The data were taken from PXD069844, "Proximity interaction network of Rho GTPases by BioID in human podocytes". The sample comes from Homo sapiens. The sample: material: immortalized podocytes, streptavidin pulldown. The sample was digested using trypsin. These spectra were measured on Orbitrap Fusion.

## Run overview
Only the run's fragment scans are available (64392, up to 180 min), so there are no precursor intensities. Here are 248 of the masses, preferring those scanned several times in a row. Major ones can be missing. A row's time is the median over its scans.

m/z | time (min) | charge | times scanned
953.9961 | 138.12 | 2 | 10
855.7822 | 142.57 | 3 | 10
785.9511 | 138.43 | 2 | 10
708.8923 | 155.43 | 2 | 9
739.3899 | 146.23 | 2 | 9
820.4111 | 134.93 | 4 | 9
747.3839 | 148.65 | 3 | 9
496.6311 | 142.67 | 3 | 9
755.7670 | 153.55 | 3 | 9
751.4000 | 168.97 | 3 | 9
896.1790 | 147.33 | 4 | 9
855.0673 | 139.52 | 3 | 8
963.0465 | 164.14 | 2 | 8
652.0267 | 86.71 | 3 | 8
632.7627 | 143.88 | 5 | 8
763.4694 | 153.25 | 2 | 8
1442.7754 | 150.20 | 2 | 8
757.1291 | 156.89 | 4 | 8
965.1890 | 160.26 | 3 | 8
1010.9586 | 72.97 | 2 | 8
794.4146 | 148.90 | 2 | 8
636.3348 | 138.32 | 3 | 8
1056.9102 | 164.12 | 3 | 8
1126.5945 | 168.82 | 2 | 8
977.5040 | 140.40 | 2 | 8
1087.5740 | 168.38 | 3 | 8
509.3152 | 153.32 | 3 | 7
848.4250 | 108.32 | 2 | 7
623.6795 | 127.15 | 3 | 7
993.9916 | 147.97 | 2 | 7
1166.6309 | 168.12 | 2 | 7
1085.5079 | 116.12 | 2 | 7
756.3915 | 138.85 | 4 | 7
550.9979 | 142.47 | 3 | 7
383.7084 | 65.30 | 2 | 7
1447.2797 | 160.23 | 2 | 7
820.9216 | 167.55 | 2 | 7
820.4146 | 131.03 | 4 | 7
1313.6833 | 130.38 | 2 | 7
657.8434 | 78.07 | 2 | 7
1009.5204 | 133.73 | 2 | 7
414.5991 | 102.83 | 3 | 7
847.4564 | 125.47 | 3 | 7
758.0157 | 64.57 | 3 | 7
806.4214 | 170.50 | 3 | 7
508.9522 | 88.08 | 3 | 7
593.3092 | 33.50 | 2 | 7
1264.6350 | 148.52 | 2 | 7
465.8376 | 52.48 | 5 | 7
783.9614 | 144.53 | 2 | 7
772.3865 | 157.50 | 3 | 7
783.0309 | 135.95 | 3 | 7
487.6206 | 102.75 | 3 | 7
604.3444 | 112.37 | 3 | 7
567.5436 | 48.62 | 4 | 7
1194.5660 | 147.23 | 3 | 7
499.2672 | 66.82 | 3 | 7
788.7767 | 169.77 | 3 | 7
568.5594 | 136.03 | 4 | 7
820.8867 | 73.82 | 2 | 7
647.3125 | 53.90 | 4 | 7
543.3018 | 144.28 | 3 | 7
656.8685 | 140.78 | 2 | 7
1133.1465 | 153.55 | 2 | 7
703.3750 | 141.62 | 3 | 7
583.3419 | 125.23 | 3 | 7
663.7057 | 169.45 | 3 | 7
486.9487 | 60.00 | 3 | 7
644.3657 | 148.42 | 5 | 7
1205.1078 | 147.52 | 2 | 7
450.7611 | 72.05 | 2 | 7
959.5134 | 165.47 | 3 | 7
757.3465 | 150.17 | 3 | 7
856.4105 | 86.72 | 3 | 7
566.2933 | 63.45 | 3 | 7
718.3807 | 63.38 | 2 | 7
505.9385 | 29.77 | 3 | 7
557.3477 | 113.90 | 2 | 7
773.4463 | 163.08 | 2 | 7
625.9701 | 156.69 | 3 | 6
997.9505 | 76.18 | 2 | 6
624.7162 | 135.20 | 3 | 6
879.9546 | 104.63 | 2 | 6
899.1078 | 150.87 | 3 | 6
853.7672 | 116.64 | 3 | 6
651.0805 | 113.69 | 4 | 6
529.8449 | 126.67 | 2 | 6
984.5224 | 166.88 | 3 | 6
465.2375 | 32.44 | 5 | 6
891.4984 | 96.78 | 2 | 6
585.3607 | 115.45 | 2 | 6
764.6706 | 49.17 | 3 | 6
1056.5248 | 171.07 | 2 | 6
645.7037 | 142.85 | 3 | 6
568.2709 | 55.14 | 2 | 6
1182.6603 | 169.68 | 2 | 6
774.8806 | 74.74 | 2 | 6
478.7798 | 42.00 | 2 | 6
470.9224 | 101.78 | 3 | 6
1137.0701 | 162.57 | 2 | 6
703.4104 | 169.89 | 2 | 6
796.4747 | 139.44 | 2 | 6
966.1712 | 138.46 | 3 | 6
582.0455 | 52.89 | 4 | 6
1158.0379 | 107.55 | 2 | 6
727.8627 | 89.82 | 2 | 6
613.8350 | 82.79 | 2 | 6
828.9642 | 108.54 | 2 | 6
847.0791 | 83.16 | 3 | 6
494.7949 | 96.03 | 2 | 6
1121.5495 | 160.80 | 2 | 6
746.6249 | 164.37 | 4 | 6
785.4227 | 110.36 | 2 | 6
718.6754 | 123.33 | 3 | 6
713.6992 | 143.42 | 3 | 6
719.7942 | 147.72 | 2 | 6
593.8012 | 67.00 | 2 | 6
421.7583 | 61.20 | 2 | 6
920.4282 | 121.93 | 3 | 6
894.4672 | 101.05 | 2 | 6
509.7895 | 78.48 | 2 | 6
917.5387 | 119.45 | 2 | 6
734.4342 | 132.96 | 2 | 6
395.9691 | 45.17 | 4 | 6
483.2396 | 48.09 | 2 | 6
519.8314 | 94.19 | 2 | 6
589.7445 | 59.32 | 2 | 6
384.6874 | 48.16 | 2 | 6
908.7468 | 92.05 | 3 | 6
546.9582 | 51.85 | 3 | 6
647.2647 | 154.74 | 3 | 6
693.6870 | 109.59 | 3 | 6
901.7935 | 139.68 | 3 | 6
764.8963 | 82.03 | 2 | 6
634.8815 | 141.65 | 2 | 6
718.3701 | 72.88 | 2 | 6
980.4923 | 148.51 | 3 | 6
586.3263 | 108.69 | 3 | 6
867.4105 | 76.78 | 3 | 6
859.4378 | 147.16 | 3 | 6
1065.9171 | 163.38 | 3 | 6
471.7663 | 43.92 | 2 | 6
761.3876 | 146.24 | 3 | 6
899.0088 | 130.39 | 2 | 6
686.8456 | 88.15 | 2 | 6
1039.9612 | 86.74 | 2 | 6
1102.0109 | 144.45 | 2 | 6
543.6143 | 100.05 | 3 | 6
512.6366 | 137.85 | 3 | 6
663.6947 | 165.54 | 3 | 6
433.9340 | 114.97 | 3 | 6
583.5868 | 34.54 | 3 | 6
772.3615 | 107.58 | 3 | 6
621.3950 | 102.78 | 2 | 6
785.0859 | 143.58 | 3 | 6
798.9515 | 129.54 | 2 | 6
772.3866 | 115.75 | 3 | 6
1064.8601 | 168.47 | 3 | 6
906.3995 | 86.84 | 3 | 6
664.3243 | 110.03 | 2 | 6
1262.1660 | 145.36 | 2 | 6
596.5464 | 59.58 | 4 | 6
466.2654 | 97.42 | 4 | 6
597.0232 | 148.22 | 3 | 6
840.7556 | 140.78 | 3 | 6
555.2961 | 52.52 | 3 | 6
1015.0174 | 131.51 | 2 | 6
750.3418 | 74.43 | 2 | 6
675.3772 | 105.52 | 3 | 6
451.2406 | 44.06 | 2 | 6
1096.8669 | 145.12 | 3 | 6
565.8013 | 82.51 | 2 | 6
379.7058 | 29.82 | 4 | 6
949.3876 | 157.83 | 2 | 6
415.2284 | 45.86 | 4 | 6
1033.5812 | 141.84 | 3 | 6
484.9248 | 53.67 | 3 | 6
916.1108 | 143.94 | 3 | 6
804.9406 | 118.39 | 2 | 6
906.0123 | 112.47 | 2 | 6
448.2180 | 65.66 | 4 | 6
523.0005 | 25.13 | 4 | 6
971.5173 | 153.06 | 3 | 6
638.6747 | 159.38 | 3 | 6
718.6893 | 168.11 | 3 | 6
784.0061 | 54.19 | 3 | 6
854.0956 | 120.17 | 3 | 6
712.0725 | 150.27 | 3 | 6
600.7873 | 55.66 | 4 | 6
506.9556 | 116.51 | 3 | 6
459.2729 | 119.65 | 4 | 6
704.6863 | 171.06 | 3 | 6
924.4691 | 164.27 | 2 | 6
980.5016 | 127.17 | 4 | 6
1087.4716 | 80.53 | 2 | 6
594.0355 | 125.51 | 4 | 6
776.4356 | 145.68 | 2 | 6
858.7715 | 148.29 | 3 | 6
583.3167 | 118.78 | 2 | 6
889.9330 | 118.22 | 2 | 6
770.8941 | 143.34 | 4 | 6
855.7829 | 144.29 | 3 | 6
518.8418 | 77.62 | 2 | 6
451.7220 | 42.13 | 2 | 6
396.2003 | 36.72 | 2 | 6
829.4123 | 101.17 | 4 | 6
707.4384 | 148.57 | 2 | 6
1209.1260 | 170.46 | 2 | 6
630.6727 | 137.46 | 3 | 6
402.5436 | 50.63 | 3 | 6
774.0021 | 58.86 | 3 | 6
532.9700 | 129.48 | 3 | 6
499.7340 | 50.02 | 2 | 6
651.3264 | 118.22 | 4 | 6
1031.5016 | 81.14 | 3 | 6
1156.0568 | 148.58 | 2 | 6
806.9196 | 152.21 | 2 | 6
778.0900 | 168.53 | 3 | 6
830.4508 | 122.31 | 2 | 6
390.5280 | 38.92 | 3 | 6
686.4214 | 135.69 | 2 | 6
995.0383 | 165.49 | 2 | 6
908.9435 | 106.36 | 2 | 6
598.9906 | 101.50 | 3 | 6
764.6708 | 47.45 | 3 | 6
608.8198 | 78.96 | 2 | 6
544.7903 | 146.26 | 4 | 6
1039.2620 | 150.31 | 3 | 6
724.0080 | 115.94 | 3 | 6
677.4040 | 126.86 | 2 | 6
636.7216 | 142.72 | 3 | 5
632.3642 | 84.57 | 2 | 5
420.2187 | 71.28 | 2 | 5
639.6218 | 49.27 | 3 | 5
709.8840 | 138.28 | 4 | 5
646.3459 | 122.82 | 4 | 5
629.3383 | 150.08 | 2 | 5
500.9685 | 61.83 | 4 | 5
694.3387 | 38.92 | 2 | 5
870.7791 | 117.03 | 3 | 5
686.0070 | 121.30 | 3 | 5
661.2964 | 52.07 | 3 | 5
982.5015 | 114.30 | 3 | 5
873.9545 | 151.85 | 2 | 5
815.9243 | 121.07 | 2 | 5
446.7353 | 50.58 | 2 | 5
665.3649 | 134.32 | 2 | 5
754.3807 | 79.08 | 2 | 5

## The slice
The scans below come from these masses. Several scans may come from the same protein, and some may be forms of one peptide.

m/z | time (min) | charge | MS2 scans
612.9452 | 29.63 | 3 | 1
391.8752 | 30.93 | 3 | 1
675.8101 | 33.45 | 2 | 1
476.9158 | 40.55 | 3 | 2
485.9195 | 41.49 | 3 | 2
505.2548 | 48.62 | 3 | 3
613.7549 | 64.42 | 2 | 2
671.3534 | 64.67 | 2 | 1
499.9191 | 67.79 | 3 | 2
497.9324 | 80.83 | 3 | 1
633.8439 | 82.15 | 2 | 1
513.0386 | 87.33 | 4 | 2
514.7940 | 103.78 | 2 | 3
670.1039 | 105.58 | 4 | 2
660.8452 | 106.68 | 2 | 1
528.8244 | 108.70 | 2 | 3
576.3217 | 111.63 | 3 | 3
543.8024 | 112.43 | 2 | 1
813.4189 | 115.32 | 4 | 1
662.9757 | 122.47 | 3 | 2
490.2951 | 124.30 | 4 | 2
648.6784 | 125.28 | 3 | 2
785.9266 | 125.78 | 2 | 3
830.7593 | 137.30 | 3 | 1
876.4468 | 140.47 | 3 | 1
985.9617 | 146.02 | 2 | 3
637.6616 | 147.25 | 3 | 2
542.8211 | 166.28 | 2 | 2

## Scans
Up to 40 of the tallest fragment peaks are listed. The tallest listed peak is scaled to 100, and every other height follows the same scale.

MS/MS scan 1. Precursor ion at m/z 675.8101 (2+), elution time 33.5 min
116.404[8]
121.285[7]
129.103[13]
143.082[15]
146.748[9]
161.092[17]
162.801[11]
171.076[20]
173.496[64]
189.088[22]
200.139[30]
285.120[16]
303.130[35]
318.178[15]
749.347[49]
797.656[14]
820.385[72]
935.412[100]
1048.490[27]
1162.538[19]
Identified fragments: [(318.18, "y3 +GNK"), (749.35, "y7"), (820.39, "y8 +A"), (935.41, "y9 +D"), (1048.49, "y10 +L"), (1162.54, "y11 +N"), (189.09, "b2 +ST"), (303.13, "b3 +N"), (129.10, "y1-H2O"), (171.08, "b2-H2O"), (285.12, "b3-H2O"), (161.09, "a2")]
Top candidate: STNLDASENTGNK
Match probability: 99%

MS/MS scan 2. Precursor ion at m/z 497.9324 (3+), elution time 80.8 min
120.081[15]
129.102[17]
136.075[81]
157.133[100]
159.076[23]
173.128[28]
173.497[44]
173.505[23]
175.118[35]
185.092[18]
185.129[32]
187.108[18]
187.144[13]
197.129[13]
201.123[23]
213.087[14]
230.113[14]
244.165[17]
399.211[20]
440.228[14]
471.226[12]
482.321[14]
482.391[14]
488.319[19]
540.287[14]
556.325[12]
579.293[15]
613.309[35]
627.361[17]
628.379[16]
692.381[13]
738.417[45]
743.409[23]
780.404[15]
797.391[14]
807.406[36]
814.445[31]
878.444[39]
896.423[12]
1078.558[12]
Identified fragments: [(175.12, "y1 +R"), (579.29, "y4 +M[+15.9949]AK[+58.0055]"), (692.38, "y5 +I"), (807.41, "y6 +D"), (878.44, "y7 +A"), (1078.56, "y9 +SL"), (185.13, "b2 +AI"), (628.38, "y5-CH4SO"), (743.41, "y6-CH4SO"), (814.45, "y7-CH4SO"), (157.13, "a2"), (230.11, "int TGA")]
Top candidate: AITGASLADIM[+15.9949]AK[+58.0055]R
Match probability: 75%

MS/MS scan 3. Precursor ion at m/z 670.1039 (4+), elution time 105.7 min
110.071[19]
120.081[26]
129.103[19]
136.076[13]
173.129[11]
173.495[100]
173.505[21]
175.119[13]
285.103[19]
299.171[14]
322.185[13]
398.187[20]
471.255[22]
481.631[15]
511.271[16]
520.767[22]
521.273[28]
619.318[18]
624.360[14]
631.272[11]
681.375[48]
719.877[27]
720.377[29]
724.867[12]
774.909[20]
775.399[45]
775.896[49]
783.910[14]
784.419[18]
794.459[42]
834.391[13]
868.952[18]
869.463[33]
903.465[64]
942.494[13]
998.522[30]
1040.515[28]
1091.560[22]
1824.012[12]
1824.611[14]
Identified fragments: [(175.12, "y1 +R"), (619.32, "y5"), (903.47, "y8 +GNL"), (1040.52, "y9 +H"), (520.77, "y9^2"), (719.88, "y13^2"), (783.91, "y14^2 +Q"), (868.95, "y16^2 +GL"), (285.10, "b2 +M[+15.9949]H"), (398.19, "b3 +I"), (511.27, "b4 +L"), (624.36, "b5 +L"), (681.38, "b6 +G"), (794.46, "b7 +L"), (471.26, "b8^2 +M[+15.9949]"), (998.52, "b9 +G"), (774.91, "y14-H2O^2"), (775.40, "y14-NH3^2"), (299.17, "int GLQ"), (110.07, "immonium H"), (521.27, "y9^2 isotope"), (720.38, "y13^2 isotope"), (775.90, "y14-NH3^2 isotope")]
Top candidate: M[+15.9949]HILLGLM[+15.9949]GLQVGELHGNLSQTQR
Match probability: 99%

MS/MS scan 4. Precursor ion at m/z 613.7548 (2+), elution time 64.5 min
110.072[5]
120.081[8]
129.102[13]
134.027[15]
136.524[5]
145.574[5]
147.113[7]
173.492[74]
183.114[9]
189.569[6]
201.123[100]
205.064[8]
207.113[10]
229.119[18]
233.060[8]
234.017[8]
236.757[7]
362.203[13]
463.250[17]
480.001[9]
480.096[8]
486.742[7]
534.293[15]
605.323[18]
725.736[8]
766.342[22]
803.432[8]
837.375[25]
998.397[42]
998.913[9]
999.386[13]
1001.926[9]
Identified fragments: [(147.11, "y1 +K"), (362.20, "y4 +GTG"), (463.25, "y5 +T"), (534.29, "y6 +A"), (605.32, "y7 +A"), (766.34, "y8 +C[+58.0055]"), (837.38, "y9 +A"), (998.40, "y10 +C[+58.0055]"), (229.12, "b2 +DI"), (129.10, "y1-H2O"), (201.12, "a2"), (205.06, "int C[+58.0055]A-CO"), (233.06, "int C[+58.0055]A")]
Top candidate: DIC[+58.0055]AC[+58.0055]AATGTGK
Match probability: 99%

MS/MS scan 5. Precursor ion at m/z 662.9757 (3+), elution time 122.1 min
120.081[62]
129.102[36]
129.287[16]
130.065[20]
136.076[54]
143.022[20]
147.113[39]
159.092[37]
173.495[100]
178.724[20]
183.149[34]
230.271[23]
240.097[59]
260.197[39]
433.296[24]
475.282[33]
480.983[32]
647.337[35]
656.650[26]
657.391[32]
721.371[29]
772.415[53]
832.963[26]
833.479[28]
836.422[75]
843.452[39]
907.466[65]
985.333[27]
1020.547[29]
Identified fragments: [(147.11, "y1 +K"), (260.20, "y2 +L"), (475.28, "y4 +SQ"), (836.42, "y7 +DVM[+15.9949]"), (907.47, "y8 +A"), (1020.55, "y9 +L"), (129.10, "y1-H2O"), (657.39, "y6-CH4SO"), (136.08, "immonium Y"), (159.09, "immonium W")]
Top candidate: EGTYDGSWALADVM[+15.9949]SQLK
Match probability: 90%

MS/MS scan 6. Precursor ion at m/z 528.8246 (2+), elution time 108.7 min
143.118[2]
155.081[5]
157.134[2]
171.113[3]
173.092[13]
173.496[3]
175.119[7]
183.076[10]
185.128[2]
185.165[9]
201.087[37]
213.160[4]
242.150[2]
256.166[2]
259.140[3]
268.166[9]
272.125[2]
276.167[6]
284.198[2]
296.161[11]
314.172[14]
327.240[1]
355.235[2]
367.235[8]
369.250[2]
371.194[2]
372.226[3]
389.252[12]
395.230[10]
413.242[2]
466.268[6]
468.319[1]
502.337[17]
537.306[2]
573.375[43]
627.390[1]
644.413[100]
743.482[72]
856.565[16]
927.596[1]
Identified fragments: [(175.12, "y1 +R"), (276.17, "y2 +T"), (389.25, "y3 +L"), (502.34, "y4 +L"), (573.38, "y5 +A"), (644.41, "y6 +A"), (743.48, "y7 +V"), (856.57, "y8 +I"), (927.60, "y9 +A"), (201.09, "b2 +EA"), (314.17, "b3 +I"), (413.24, "b4 +V"), (259.14, "y2-NH3"), (372.23, "y3-NH3"), (627.39, "y6-NH3"), (183.08, "b2-H2O"), (296.16, "b3-H2O"), (395.23, "b4-H2O"), (466.27, "b5-H2O"), (537.31, "b6-H2O"), (173.09, "a2"), (143.12, "int VA-CO"), (157.13, "int AI-CO"), (171.11, "int VA"), (185.13, "int AI"), (185.17, "int IV-CO"), (213.16, "int IV"), (242.15, "int VAA"), (256.17, "int AAL"), (284.20, "int AIV"), (355.24, "int AIVA"), (369.25, "int AALL")]
Top candidate: EAIVAALLTR
Match probability: 99%

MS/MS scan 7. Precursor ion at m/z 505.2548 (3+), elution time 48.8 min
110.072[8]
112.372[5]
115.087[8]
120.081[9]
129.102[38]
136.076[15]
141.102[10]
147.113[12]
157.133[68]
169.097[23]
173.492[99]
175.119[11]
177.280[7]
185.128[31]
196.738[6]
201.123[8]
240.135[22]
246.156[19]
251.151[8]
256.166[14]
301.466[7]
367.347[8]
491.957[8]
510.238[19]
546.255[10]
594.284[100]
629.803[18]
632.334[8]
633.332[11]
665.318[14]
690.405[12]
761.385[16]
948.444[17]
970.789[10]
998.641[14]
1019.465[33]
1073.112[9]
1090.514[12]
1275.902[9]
Identified fragments: no assignments
Top candidate: no reliable match

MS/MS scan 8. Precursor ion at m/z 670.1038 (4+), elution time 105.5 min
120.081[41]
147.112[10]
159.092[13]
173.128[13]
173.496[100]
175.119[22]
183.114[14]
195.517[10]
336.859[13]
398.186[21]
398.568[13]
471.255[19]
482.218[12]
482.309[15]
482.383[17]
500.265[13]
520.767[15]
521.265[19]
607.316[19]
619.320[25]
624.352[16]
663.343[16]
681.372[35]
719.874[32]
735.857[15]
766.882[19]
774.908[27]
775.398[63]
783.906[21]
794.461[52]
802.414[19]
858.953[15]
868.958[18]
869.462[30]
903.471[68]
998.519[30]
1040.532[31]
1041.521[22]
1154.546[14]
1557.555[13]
The same precursor as scan 3 and at about the same time. Recurring here: that scan's y1, y5, y8, y9, y9^2, y13^2, y14^2 and y16^2.
Identified fragments: [(175.12, "y1 +R"), (619.32, "y5"), (903.47, "y8 +GNL"), (1040.53, "y9 +H"), (520.77, "y9^2"), (719.87, "y13^2"), (783.91, "y14^2 +Q"), (868.96, "y16^2 +GL"), (398.19, "b3 +M[+15.9949]HI"), (624.35, "b5 +LL"), (681.37, "b6 +G"), (794.46, "b7 +L"), (471.26, "b8^2 +M[+15.9949]"), (998.52, "b9 +G"), (774.91, "y14-H2O^2"), (775.40, "y14-NH3^2"), (521.27, "y9^2 isotope"), (869.46, "y16^2 isotope")]
Top candidate: M[+15.9949]HILLGLM[+15.9949]GLQVGELHGNLSQTQR
Match probability: 99%

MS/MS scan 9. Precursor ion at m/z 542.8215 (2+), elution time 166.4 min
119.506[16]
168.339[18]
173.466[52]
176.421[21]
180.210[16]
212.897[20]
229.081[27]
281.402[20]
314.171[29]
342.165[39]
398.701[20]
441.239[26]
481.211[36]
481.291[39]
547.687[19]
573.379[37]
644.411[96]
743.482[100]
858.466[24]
Identified fragments: [(573.38, "y5"), (644.41, "y6 +A"), (743.48, "y7 +V"), (229.08, "b2 +[+27.9949]-EA"), (342.17, "b3 +I"), (441.24, "b4 +V"), (314.17, "a3")]
Top candidate: [+27.9949]-EAIVAALLTR
Match probability: 40%

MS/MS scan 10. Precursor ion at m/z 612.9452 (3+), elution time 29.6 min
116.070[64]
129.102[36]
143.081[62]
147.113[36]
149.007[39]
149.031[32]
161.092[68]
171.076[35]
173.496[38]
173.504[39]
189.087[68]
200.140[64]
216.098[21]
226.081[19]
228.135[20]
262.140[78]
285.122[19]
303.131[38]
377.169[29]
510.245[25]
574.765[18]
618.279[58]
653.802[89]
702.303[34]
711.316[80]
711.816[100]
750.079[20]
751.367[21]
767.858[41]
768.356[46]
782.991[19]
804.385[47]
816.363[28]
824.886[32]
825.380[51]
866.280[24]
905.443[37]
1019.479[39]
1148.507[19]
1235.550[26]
Relative to scan 1, the neutral mass is about 486.21 Da heavier. The peaks in common include scan 1's b2 and b3. Shifted by that mass: scan 1's y3 to 804.39 (y7 here), y7 to 1235.55 (y11 here).
Identified fragments: [(147.11, "y1 +K"), (262.14, "y2 +D"), (377.17, "y3 +D"), (804.39, "y7"), (905.44, "y8 +T"), (1019.48, "y9 +N"), (510.25, "y9^2"), (1148.51, "y10 +E"), (574.77, "y10^2"), (1235.55, "y11 +S"), (618.28, "y11^2"), (653.80, "y12^2 +A"), (711.32, "y13^2 +D"), (767.86, "y14^2 +L"), (824.89, "y15^2 +N"), (189.09, "b2 +ST"), (303.13, "b3 +N"), (129.10, "y1-H2O"), (702.30, "y13-H2O^2"), (816.36, "y15-NH3^2"), (171.08, "b2-H2O"), (285.12, "b3-H2O"), (161.09, "a2"), (200.14, "int NL-CO"), (216.10, "int TN"), (228.14, "int NL"), (711.82, "y13^2 isotope"), (768.36, "y14^2 isotope")]
Top candidate: STNLDASENTGNKQDDK
Match probability: 99%

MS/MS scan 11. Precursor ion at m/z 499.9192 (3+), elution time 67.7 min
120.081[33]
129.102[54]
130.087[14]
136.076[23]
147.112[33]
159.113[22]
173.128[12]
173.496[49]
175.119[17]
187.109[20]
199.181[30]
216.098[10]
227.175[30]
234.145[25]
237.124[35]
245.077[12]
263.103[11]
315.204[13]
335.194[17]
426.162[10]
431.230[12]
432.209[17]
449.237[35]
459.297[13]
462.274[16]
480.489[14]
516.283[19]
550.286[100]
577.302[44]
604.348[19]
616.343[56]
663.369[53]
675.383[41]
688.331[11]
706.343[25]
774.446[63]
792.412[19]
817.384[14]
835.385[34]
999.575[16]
Identified fragments: [(147.11, "y1 +K"), (234.15, "y2 +S"), (335.19, "y3 +T"), (449.24, "y4 +N"), (550.29, "y5 +T"), (663.37, "y6 +L"), (792.41, "y7 +E"), (315.20, "b3 +KSV"), (462.27, "b4 +F"), (577.30, "b5 +D"), (706.34, "b6 +E"), (835.39, "b7 +E"), (129.10, "y1-H2O"), (130.09, "y1-NH3"), (431.23, "y4-H2O"), (432.21, "y4-NH3"), (688.33, "b6-H2O"), (817.38, "b7-H2O"), (159.11, "int SV-CO"), (187.11, "int SV"), (216.10, "int TN"), (245.08, "int DE"), (263.10, "int FD"), (120.08, "immonium F")]
Top candidate: KSVFDEELTNTSK
Match probability: 99%

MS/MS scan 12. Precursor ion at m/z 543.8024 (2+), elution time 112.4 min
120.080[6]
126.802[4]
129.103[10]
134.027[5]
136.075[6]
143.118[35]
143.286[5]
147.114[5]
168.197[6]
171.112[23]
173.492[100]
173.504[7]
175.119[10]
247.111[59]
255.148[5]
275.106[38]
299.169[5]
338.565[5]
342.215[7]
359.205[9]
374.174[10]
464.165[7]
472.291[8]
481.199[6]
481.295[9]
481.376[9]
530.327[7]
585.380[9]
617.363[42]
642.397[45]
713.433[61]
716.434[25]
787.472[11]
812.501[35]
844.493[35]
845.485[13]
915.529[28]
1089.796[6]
Identified fragments: [(175.12, "y1 +R"), (359.21, "y3 +SP"), (472.29, "y4 +L"), (585.38, "y5 +L"), (642.40, "y6 +G"), (713.43, "y7 +A"), (812.50, "y8 +V"), (275.11, "b2 +C[+58.0055]L"), (374.17, "b3 +V"), (255.15, "y2-NH3"), (134.03, "a1"), (247.11, "a2")]
Top candidate: C[+58.0055]LVAGLLSPR
Match probability: 99%
Likely interfering peptide: GLAGAVSELLR, charge 2, m/z 543.32; its peaks: b2 171.11, y5 617.36, y6 716.43, y7 787.47, y8 844.49, y9 915.53

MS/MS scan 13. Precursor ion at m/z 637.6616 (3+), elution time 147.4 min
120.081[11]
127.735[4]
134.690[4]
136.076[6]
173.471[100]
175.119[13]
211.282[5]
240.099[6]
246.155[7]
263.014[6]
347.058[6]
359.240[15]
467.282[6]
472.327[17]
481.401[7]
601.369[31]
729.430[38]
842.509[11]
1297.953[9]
Identified fragments: [(175.12, "y1 +R"), (246.16, "y2 +A"), (359.24, "y3 +I"), (472.33, "y4 +I"), (601.37, "y5 +E"), (729.43, "y6 +Q"), (842.51, "y7 +L"), (120.08, "immonium F")]
Top candidate: LFEM[+15.9949]GFAEQLQEIIAR
Match probability: 90%

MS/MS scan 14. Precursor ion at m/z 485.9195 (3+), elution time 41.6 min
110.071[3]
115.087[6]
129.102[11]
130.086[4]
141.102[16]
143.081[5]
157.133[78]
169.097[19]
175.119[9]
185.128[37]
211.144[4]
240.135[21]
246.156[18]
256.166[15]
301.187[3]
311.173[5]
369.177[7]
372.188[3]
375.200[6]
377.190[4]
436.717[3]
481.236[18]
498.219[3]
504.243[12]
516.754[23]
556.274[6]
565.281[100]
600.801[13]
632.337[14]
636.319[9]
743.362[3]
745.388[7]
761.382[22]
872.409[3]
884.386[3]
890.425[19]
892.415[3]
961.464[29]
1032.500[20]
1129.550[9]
Identified fragments: [(175.12, "y1 +R"), (246.16, "y2 +A"), (375.20, "y3 +E"), (504.24, "y4 +E"), (632.34, "y5 +K"), (761.38, "y6 +E"), (890.43, "y7 +E"), (961.46, "y8 +A"), (481.24, "y8^2"), (1032.50, "y9 +A"), (516.75, "y9^2"), (1129.55, "y10 +P"), (565.28, "y10^2"), (600.80, "y11^2 +A"), (636.32, "y12^2 +A"), (185.13, "b2 +AL"), (256.17, "b3 +A"), (372.19, "y6-H2O^2"), (872.41, "y7-H2O"), (556.27, "y10-H2O^2"), (157.13, "a2"), (115.09, "int AA-CO"), (141.10, "int AP-CO"), (143.08, "int AA"), (169.10, "int AP"), (240.14, "int AAP"), (311.17, "int AAPA"), (369.18, "int PAAE"), (498.22, "int PAAEE")]
Top candidate: ALAAPAAEEKEEAR
Match probability: 99%

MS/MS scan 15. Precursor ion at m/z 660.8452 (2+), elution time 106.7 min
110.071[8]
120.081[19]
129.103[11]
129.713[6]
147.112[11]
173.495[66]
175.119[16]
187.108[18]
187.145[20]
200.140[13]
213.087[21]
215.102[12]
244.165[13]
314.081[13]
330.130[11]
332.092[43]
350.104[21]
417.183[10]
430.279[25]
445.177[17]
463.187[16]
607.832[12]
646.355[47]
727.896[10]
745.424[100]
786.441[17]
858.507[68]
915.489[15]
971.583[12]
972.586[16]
Identified fragments: [(175.12, "y1 +R"), (430.28, "y4 +LAA"), (646.36, "y6 +TD"), (745.42, "y7 +V"), (858.51, "y8 +I"), (971.58, "y9 +L"), (350.10, "b3 +C[+58.0055]ST"), (463.19, "b4 +L"), (332.09, "b3-H2O"), (445.18, "b4-H2O")]
Top candidate: C[+58.0055]STLIVTDLAAR
Match probability: 99%

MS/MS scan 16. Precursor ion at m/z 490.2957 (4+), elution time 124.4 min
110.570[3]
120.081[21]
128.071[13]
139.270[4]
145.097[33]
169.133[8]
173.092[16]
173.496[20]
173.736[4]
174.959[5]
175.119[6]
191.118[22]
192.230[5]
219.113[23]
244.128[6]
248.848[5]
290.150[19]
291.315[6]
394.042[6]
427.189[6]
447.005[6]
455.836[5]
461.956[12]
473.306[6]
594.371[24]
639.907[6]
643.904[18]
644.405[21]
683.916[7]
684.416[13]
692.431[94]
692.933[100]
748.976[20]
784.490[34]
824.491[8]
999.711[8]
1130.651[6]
Identified fragments: [(175.12, "y1 +R"), (473.31, "y7^2"), (594.37, "y9^2 +LE"), (643.90, "y10^2 +V"), (692.43, "y11^2 +P"), (461.96, "y11^3"), (748.98, "y12^2 +L"), (784.49, "y13^2 +A"), (173.09, "b2 +TA"), (244.13, "b3 +A"), (683.92, "y11-NH3^2"), (145.10, "a2"), (191.12, "int AF-CO"), (219.11, "int AF"), (290.15, "int AAF"), (120.08, "immonium F"), (644.41, "y10^2 isotope"), (692.93, "y11^2 isotope")]
Top candidate: TAAFALPVLERLIYKPR
Match probability: 99%

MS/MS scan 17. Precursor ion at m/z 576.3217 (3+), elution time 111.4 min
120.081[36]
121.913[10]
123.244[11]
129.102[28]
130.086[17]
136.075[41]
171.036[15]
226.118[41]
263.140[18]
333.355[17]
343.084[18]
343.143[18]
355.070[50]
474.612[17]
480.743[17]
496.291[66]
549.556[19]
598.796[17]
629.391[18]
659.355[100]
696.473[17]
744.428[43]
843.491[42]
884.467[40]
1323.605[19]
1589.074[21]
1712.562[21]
Identified fragments: [(744.43, "y6"), (843.49, "y7 +V"), (496.29, "b4"), (659.36, "b5 +Y"), (884.47, "b7 +PQ"), (226.12, "int PQ"), (136.08, "immonium Y")]
Top candidate: RLPEYPQVDDLLLR
Match probability: 90%

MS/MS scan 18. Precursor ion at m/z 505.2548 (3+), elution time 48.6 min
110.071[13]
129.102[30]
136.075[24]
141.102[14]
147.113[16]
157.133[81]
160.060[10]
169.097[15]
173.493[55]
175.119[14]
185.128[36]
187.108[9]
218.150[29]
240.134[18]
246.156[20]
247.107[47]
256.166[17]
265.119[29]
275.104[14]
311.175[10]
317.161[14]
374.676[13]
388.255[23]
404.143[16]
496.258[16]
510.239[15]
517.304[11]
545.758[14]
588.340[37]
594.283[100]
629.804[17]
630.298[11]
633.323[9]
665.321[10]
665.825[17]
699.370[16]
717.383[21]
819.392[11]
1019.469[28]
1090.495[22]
Against scan 14, the neutral mass is about 58.01 Da heavier. Shared peaks include that scan's b2, b3, y1 and y2. Shifted by that mass, divided by the ion's charge: scan 14's y6 to 819.39, y8 to 1019.47, y8^2 to 510.24, y9 to 1090.50, y9^2 to 545.76.
Identified fragments: [(175.12, "y1 +R"), (246.16, "y2 +A"), (819.39, "y6"), (1019.47, "y8 +AE"), (510.24, "y8^2"), (1090.50, "y9 +A"), (545.76, "y9^2"), (594.28, "y10^2 +P"), (629.80, "y11^2 +A"), (665.32, "y12^2 +A"), (185.13, "b2 +AL"), (256.17, "b3 +A"), (157.13, "a2"), (141.10, "int AP-CO"), (169.10, "int AP"), (240.13, "int AAP"), (311.18, "int AAPA")]
Top candidate: ALAAPAAEEK[+58.0055]EEAR
Match probability: 70%

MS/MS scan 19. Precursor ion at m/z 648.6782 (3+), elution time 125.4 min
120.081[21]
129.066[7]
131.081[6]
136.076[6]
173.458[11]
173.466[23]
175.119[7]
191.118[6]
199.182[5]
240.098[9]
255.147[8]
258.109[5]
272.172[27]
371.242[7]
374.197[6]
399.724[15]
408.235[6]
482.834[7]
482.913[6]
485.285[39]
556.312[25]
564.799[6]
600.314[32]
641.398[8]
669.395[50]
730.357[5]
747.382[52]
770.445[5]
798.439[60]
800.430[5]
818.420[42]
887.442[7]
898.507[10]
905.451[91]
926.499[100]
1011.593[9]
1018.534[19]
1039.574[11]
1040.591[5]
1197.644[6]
Identified fragments: [(175.12, "y1 +R"), (905.45, "y7"), (1018.53, "y8 +I"), (798.44, "b7"), (399.72, "b7^2"), (926.50, "b8 +Q"), (1039.57, "b9 +I"), (887.44, "y7-H2O"), (564.80, "y9-H2O^2"), (770.45, "a7")]
Top candidate: VVLNK[+58.0055]ADQIETQQLMR
Match probability: 35%

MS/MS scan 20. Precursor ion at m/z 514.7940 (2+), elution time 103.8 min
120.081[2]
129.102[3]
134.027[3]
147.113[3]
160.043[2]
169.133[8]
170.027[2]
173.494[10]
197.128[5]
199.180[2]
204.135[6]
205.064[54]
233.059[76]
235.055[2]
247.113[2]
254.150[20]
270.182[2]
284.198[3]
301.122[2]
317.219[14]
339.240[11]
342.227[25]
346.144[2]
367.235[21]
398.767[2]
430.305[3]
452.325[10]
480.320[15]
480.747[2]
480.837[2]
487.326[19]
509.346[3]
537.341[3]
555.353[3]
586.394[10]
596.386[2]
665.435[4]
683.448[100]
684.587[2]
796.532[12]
Identified fragments: [(147.11, "y1 +K"), (204.14, "y2 +G"), (317.22, "y3 +L"), (430.31, "y4 +L"), (487.33, "y5 +G"), (586.39, "y6 +V"), (683.45, "y7 +P"), (342.23, "y7^2"), (796.53, "y8 +I"), (398.77, "y8^2"), (233.06, "b2 +AC[+58.0055]"), (346.14, "b3 +I"), (129.10, "y1-H2O"), (205.06, "a2"), (169.13, "int PV-CO"), (197.13, "int PV"), (254.15, "int PVG"), (270.18, "int VGL"), (284.20, "int GLL"), (367.24, "int IPVG"), (480.32, "int PVGLL"), (537.34, "int PVGLLG")]
Top candidate: AC[+58.0055]IPVGLLGK
Match probability: 99%

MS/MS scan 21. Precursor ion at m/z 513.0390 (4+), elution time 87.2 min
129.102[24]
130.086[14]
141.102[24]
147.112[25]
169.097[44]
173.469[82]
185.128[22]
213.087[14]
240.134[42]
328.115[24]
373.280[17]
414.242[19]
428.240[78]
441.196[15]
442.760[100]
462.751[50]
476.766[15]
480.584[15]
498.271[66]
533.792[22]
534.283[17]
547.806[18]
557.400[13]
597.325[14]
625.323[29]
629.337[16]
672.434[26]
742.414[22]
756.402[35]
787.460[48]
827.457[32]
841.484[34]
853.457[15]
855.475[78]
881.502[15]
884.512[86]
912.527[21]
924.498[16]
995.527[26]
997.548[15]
Identified fragments: [(147.11, "y1 +K"), (373.28, "y3 +LL"), (557.40, "y5 +LA"), (672.43, "y6 +D"), (787.46, "y7 +D"), (884.51, "y8 +P"), (442.76, "y8^2"), (414.24, "b3 +KRE"), (756.40, "b7"), (855.48, "b8 +V"), (428.24, "b8^2"), (476.77, "b9^2 +P"), (547.81, "b11^2 +AA"), (597.33, "b18^3"), (129.10, "y1-H2O"), (130.09, "y1-NH3"), (141.10, "int PA-CO"), (169.10, "int PA"), (185.13, "int LA"), (213.09, "int PD"), (240.13, "int PAA"), (328.12, "int PDD"), (625.32, "int PDDLAL")]
Top candidate: KREEAAAVPAAAPDDLALLK
Match probability: 99%

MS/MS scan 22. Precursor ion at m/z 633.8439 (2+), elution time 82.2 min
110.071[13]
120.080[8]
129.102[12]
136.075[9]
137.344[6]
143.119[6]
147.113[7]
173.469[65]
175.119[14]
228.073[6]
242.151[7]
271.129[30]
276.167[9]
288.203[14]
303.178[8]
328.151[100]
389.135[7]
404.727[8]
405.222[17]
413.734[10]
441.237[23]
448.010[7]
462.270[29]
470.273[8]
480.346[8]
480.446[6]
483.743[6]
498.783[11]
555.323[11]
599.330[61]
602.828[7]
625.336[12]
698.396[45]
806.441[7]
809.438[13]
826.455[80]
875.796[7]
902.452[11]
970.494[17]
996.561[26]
Identified fragments: [(175.12, "y1 +R"), (276.17, "y2 +T"), (462.27, "y4 +SV"), (599.33, "y5 +H"), (698.40, "y6 +V"), (826.46, "y7 +Q"), (413.73, "y7^2"), (470.27, "y8^2 +I"), (996.56, "y9 +G"), (498.78, "y9^2"), (555.32, "y10^2 +L"), (271.13, "b2 +[+27.9949]-EL"), (328.15, "b3 +G"), (441.24, "b4 +I"), (404.73, "y7-H2O^2"), (405.22, "y7-NH3^2"), (625.34, "p-NH3^2"), (242.15, "int IQ"), (110.07, "immonium H")]
Top candidate: [+27.9949]-ELGIQVHSVTR
Match probability: 90%

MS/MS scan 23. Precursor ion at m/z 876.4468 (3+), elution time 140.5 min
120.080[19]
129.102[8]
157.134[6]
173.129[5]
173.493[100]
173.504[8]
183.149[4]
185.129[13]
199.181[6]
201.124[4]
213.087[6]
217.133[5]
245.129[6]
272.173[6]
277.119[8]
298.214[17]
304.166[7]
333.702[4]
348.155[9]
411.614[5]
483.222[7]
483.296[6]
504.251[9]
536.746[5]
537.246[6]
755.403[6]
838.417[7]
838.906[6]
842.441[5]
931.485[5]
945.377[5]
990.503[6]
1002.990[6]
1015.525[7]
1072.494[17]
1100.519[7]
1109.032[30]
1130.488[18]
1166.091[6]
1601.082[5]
Identified fragments: [(272.17, "y2 +PR"), (755.40, "y7"), (842.44, "y8 +S"), (838.42, "y15^2"), (1002.99, "y18^2 +LSE"), (1109.03, "y20^2 +PD"), (185.13, "b2 +AI"), (298.21, "b3 +L"), (1100.52, "y20-NH3^2"), (157.13, "a2"), (120.08, "immonium F")]
Top candidate: AILLPDLSEPNNEPLFSPASEVPR with a sodium ion in place of a proton (+21.982 Da) (unlocalised)
Match probability: 40%

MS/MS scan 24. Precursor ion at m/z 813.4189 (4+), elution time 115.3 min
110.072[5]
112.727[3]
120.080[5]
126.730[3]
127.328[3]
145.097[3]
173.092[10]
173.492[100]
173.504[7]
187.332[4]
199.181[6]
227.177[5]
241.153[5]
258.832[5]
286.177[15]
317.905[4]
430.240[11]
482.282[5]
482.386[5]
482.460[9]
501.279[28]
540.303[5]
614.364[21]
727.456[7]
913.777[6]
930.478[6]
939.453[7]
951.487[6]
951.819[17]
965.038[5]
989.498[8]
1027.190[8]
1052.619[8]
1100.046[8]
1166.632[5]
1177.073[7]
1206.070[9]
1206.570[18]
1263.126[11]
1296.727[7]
Identified fragments: [(430.24, "y4"), (501.28, "y5 +A"), (614.36, "y6 +I"), (727.46, "y7 +I"), (1052.62, "y10 +PDI"), (1166.63, "y11 +N"), (913.78, "y25^3"), (951.49, "y26^3 +L"), (173.09, "b2 +TA"), (286.18, "b3 +L"), (1100.05, "b20^2"), (1206.07, "b22^2 +PD"), (145.10, "a2"), (110.07, "immonium H"), (120.08, "immonium F"), (951.82, "y26^3 isotope"), (1206.57, "b22^2 isotope")]
Top candidate: TALILGGDRM[+15.9949]EDQFAALHENPDIIIATPGR
Match probability: 90%

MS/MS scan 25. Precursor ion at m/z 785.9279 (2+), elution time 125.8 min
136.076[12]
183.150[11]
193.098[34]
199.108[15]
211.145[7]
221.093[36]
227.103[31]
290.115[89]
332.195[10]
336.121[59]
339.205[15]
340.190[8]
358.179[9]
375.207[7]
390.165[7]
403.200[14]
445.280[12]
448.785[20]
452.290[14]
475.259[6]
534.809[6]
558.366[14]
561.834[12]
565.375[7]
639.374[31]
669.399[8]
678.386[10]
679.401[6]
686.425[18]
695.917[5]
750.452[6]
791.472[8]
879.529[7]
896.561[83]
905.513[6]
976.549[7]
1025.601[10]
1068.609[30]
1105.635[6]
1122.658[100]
Identified fragments: [(1068.61, "y9"), (534.81, "y9^2"), (211.15, "b2 +LP"), (340.19, "b3 +E"), (183.15, "a2"), (136.08, "immonium Y")]
Top candidate: LPEYPQVDDLLLR
Match probability: 90%

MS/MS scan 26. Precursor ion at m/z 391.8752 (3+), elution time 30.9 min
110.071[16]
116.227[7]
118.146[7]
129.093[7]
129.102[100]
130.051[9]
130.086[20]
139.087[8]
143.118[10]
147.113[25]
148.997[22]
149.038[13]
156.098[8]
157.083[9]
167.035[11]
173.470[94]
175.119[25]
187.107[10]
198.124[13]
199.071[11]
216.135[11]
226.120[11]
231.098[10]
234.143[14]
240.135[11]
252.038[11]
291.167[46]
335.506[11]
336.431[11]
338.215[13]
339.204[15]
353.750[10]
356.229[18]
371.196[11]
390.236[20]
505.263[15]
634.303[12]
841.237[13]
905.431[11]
Identified fragments: [(147.11, "y1 +K"), (234.14, "y2 +S"), (291.17, "y3 +G"), (390.24, "y4 +V"), (505.26, "y5 +D"), (634.30, "y6 +E"), (356.23, "b3 +KIN"), (129.10, "y1-H2O"), (130.09, "y1-NH3"), (216.14, "y2-H2O"), (187.11, "y4-NH3^2"), (339.20, "b3-NH3")]
Top candidate: KINPSEDVGSK
Match probability: 99%

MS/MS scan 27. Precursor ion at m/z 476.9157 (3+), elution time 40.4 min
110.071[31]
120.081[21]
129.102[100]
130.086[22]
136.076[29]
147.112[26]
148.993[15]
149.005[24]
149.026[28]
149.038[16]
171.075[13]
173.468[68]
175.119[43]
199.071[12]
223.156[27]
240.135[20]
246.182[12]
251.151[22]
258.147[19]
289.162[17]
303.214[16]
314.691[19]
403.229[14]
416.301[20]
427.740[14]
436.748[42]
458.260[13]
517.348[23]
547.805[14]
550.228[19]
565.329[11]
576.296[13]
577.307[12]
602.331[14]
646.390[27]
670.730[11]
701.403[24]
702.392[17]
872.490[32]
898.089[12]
Identified fragments: [(175.12, "y1 +R"), (303.21, "y2 +K"), (416.30, "y3 +L"), (517.35, "y4 +T"), (646.39, "y5 +E"), (872.49, "y7 +PE"), (436.75, "y7^2"), (199.07, "b2 +[-17.0265]-QS"), (314.69, "y5-H2O^2"), (427.74, "y7-H2O^2"), (171.08, "a2")]
Top candidate: [-17.0265]-QSTEKPEETLKR
Match probability: 99%

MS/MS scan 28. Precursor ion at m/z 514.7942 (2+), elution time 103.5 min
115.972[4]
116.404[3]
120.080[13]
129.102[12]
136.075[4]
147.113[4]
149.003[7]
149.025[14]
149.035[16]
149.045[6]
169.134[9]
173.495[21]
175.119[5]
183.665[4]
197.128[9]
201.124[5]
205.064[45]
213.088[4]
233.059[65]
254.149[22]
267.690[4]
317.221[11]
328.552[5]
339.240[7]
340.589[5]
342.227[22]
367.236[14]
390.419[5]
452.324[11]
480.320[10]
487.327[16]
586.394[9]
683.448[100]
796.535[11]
The same precursor as scan 20 and at about the same time. The peaks in common include that scan's b2, y1, y3, y5, y6, y7, y7^2 and y8.
Identified fragments: [(147.11, "y1 +K"), (317.22, "y3 +LG"), (487.33, "y5 +GL"), (586.39, "y6 +V"), (683.45, "y7 +P"), (342.23, "y7^2"), (796.54, "y8 +I"), (233.06, "b2 +AC[+58.0055]"), (129.10, "y1-H2O"), (205.06, "a2"), (169.13, "int PV-CO"), (197.13, "int PV"), (254.15, "int PVG"), (367.24, "int IPVG"), (480.32, "int PVGLL")]
Top candidate: AC[+58.0055]IPVGLLGK
Match probability: 99%

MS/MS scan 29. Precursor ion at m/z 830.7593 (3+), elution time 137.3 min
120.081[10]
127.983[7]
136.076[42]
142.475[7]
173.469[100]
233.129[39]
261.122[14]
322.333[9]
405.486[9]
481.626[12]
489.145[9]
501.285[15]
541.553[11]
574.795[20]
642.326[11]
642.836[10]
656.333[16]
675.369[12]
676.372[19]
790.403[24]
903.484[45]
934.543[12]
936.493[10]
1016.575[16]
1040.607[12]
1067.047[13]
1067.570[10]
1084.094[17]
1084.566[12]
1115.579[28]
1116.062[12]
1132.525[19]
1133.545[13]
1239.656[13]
Identified fragments: [(675.37, "y7"), (790.40, "y8 +D"), (903.48, "y9 +L"), (1016.58, "y10 +L"), (1067.05, "y20^2"), (1115.58, "y21^2 +P"), (261.12, "b2 +YP"), (936.49, "b9"), (656.33, "b12^2 +LDM[+15.9949]"), (233.13, "a2"), (136.08, "immonium Y")]
Top candidate: YPPASLHAVLDM[+15.9949]YLLDGVTEAAK
Match probability: 90%

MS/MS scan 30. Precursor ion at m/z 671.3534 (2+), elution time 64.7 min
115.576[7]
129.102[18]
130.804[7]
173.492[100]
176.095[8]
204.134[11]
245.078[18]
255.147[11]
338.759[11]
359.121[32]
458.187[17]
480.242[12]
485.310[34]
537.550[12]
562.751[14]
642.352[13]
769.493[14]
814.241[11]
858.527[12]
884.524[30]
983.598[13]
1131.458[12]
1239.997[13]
Identified fragments: [(204.13, "y2 +GK"), (485.31, "y5 +PAL"), (769.49, "y8 +VGK"), (884.52, "y9 +D"), (983.60, "y10 +V"), (245.08, "b2 +[+27.9949]-SE"), (359.12, "b3 +N"), (458.19, "b4 +V"), (129.10, "y1-H2O")]
Top candidate: [+27.9949]-SENVDVGKPALGK
Match probability: 70%
Alternatives: S[+27.9949]ENVDVGKPALGK, 15%

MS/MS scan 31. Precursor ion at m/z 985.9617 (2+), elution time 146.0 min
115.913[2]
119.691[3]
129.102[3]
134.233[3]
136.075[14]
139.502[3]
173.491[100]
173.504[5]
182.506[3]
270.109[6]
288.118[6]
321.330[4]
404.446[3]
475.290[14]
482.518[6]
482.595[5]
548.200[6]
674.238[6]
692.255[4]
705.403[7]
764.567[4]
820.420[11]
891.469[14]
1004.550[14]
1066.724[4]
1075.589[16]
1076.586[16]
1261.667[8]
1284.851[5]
Compared with scan 5, the neutral mass is about 16.00 Da lighter. Recurring here: scan 5's y4. Moved by the same mass: scan 5's y7 to 820.42, y8 to 891.47, y9 to 1004.55.
Identified fragments: [(475.29, "y4"), (705.40, "y6 +VM"), (820.42, "y7 +D"), (891.47, "y8 +A"), (1004.55, "y9 +L"), (1075.59, "y10 +A"), (1261.67, "y11 +W"), (288.12, "b3 +EGT"), (129.10, "y1-H2O"), (270.11, "b3-H2O"), (548.20, "b5-H2O"), (692.26, "b7-H2O"), (136.08, "immonium Y"), (1076.59, "y10 isotope")]
Top candidate: EGTYDGSWALADVMSQLK
Match probability: 90%

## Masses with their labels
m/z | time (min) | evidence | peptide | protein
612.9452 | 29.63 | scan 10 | STNLDASENTGNKQDDK | AHCTF1
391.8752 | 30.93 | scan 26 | KINPSEDVGSK | AHCTF1
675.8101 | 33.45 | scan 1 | STNLDASENTGNK | AHCTF1
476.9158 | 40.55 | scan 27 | [-17.0265]-QSTEKPEETLKR | AKAP12
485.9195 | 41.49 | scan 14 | ALAAPAAEEKEEAR | SLC7A5
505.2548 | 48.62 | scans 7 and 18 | ALAAPAAEEK[+58.0055]EEAR (uncertain) | SLC7A5, if the peptide is right
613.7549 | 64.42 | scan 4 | DIC[+58.0055]AC[+58.0055]AATGTGK | DDX27
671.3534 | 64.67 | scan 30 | [+27.9949]-SENVDVGKPALGK (site uncertain) | AHCTF1
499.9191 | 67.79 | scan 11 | KSVFDEELTNTSK | DDX27
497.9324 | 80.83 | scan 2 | AITGASLADIM[+15.9949]AK[+58.0055]R (uncertain) | RPL24, if the peptide is right
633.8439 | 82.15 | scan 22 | [+27.9949]-ELGIQVHSVTR | DDX27
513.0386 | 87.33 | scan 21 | KREEAAAVPAAAPDDLALLK | MTDH
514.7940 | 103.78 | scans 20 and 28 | AC[+58.0055]IPVGLLGK | DDX27
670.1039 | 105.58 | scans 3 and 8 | M[+15.9949]HILLGLM[+15.9949]GLQVGELHGNLSQTQR | DDX27
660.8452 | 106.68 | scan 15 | C[+58.0055]STLIVTDLAAR | DDX54
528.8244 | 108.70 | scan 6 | EAIVAALLTR | DDX27
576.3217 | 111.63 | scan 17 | RLPEYPQVDDLLLR | EIF2B4
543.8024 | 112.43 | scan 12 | C[+58.0055]LVAGLLSPR | AHCTF1
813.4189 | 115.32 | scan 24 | TALILGGDRM[+15.9949]EDQFAALHENPDIIIATPGR | DDX54
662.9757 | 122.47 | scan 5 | EGTYDGSWALADVM[+15.9949]SQLK | DDX27
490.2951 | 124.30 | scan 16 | TAAFALPVLERLIYKPR | DDX27
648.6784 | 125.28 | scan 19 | VVLNK[+58.0055]ADQIETQQLMR (only a guess) | EHD1 (or a close relative), if the peptide is right
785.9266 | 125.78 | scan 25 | LPEYPQVDDLLLR | EIF2B4
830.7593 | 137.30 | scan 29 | YPPASLHAVLDM[+15.9949]YLLDGVTEAAK | AHCTF1
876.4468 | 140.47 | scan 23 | AILLPDLSEPNNEPLFSPASEVPR, carrying a sodium ion in place of a proton (+21.982 Da) at an undetermined site (only a guess) | AHCTF1, if the peptide is right
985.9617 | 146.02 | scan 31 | EGTYDGSWALADVMSQLK | DDX27
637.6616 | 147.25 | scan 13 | LFEM[+15.9949]GFAEQLQEIIAR | DDX54
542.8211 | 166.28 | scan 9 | [+27.9949]-EAIVAALLTR (only a guess) | DDX27, if the peptide is right

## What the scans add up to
- Scans 1, 10, 12, 26, 29 and 30: 6 peptides of Protein ELYS (AHCTF1, Q8WYP5). These scans cover residues 521-530, 750-772, 1908-1924, 1979-1989 and 2017-2029 of its 2266 residues. Scan 23 may belong here too.
- Scans 3, 4, 5, 6, 8, 11, 16, 20, 22, 28 and 31: 8 peptides of Probable ATP-dependent RNA helicase DDX27 (DDX27, Q96GQ7). These scans cover residues 61-78, 216-254, 269-279, 420-429, 448-471 and 714-726 of its 765 residues. Scan 9 may belong here too.
- Scans 13, 15 and 24: 3 peptides of ATP-dependent RNA helicase DDX54 (DDX54, Q8TDD1). These scans cover residues 197-226, 252-267 and 389-400 of its 881 residues.
- Scans 17 and 25: 2 peptides of Translation initiation factor eIF2B subunit delta (EIF2B4, Q9UI10). These scans cover residues 143-156 of its 523 residues.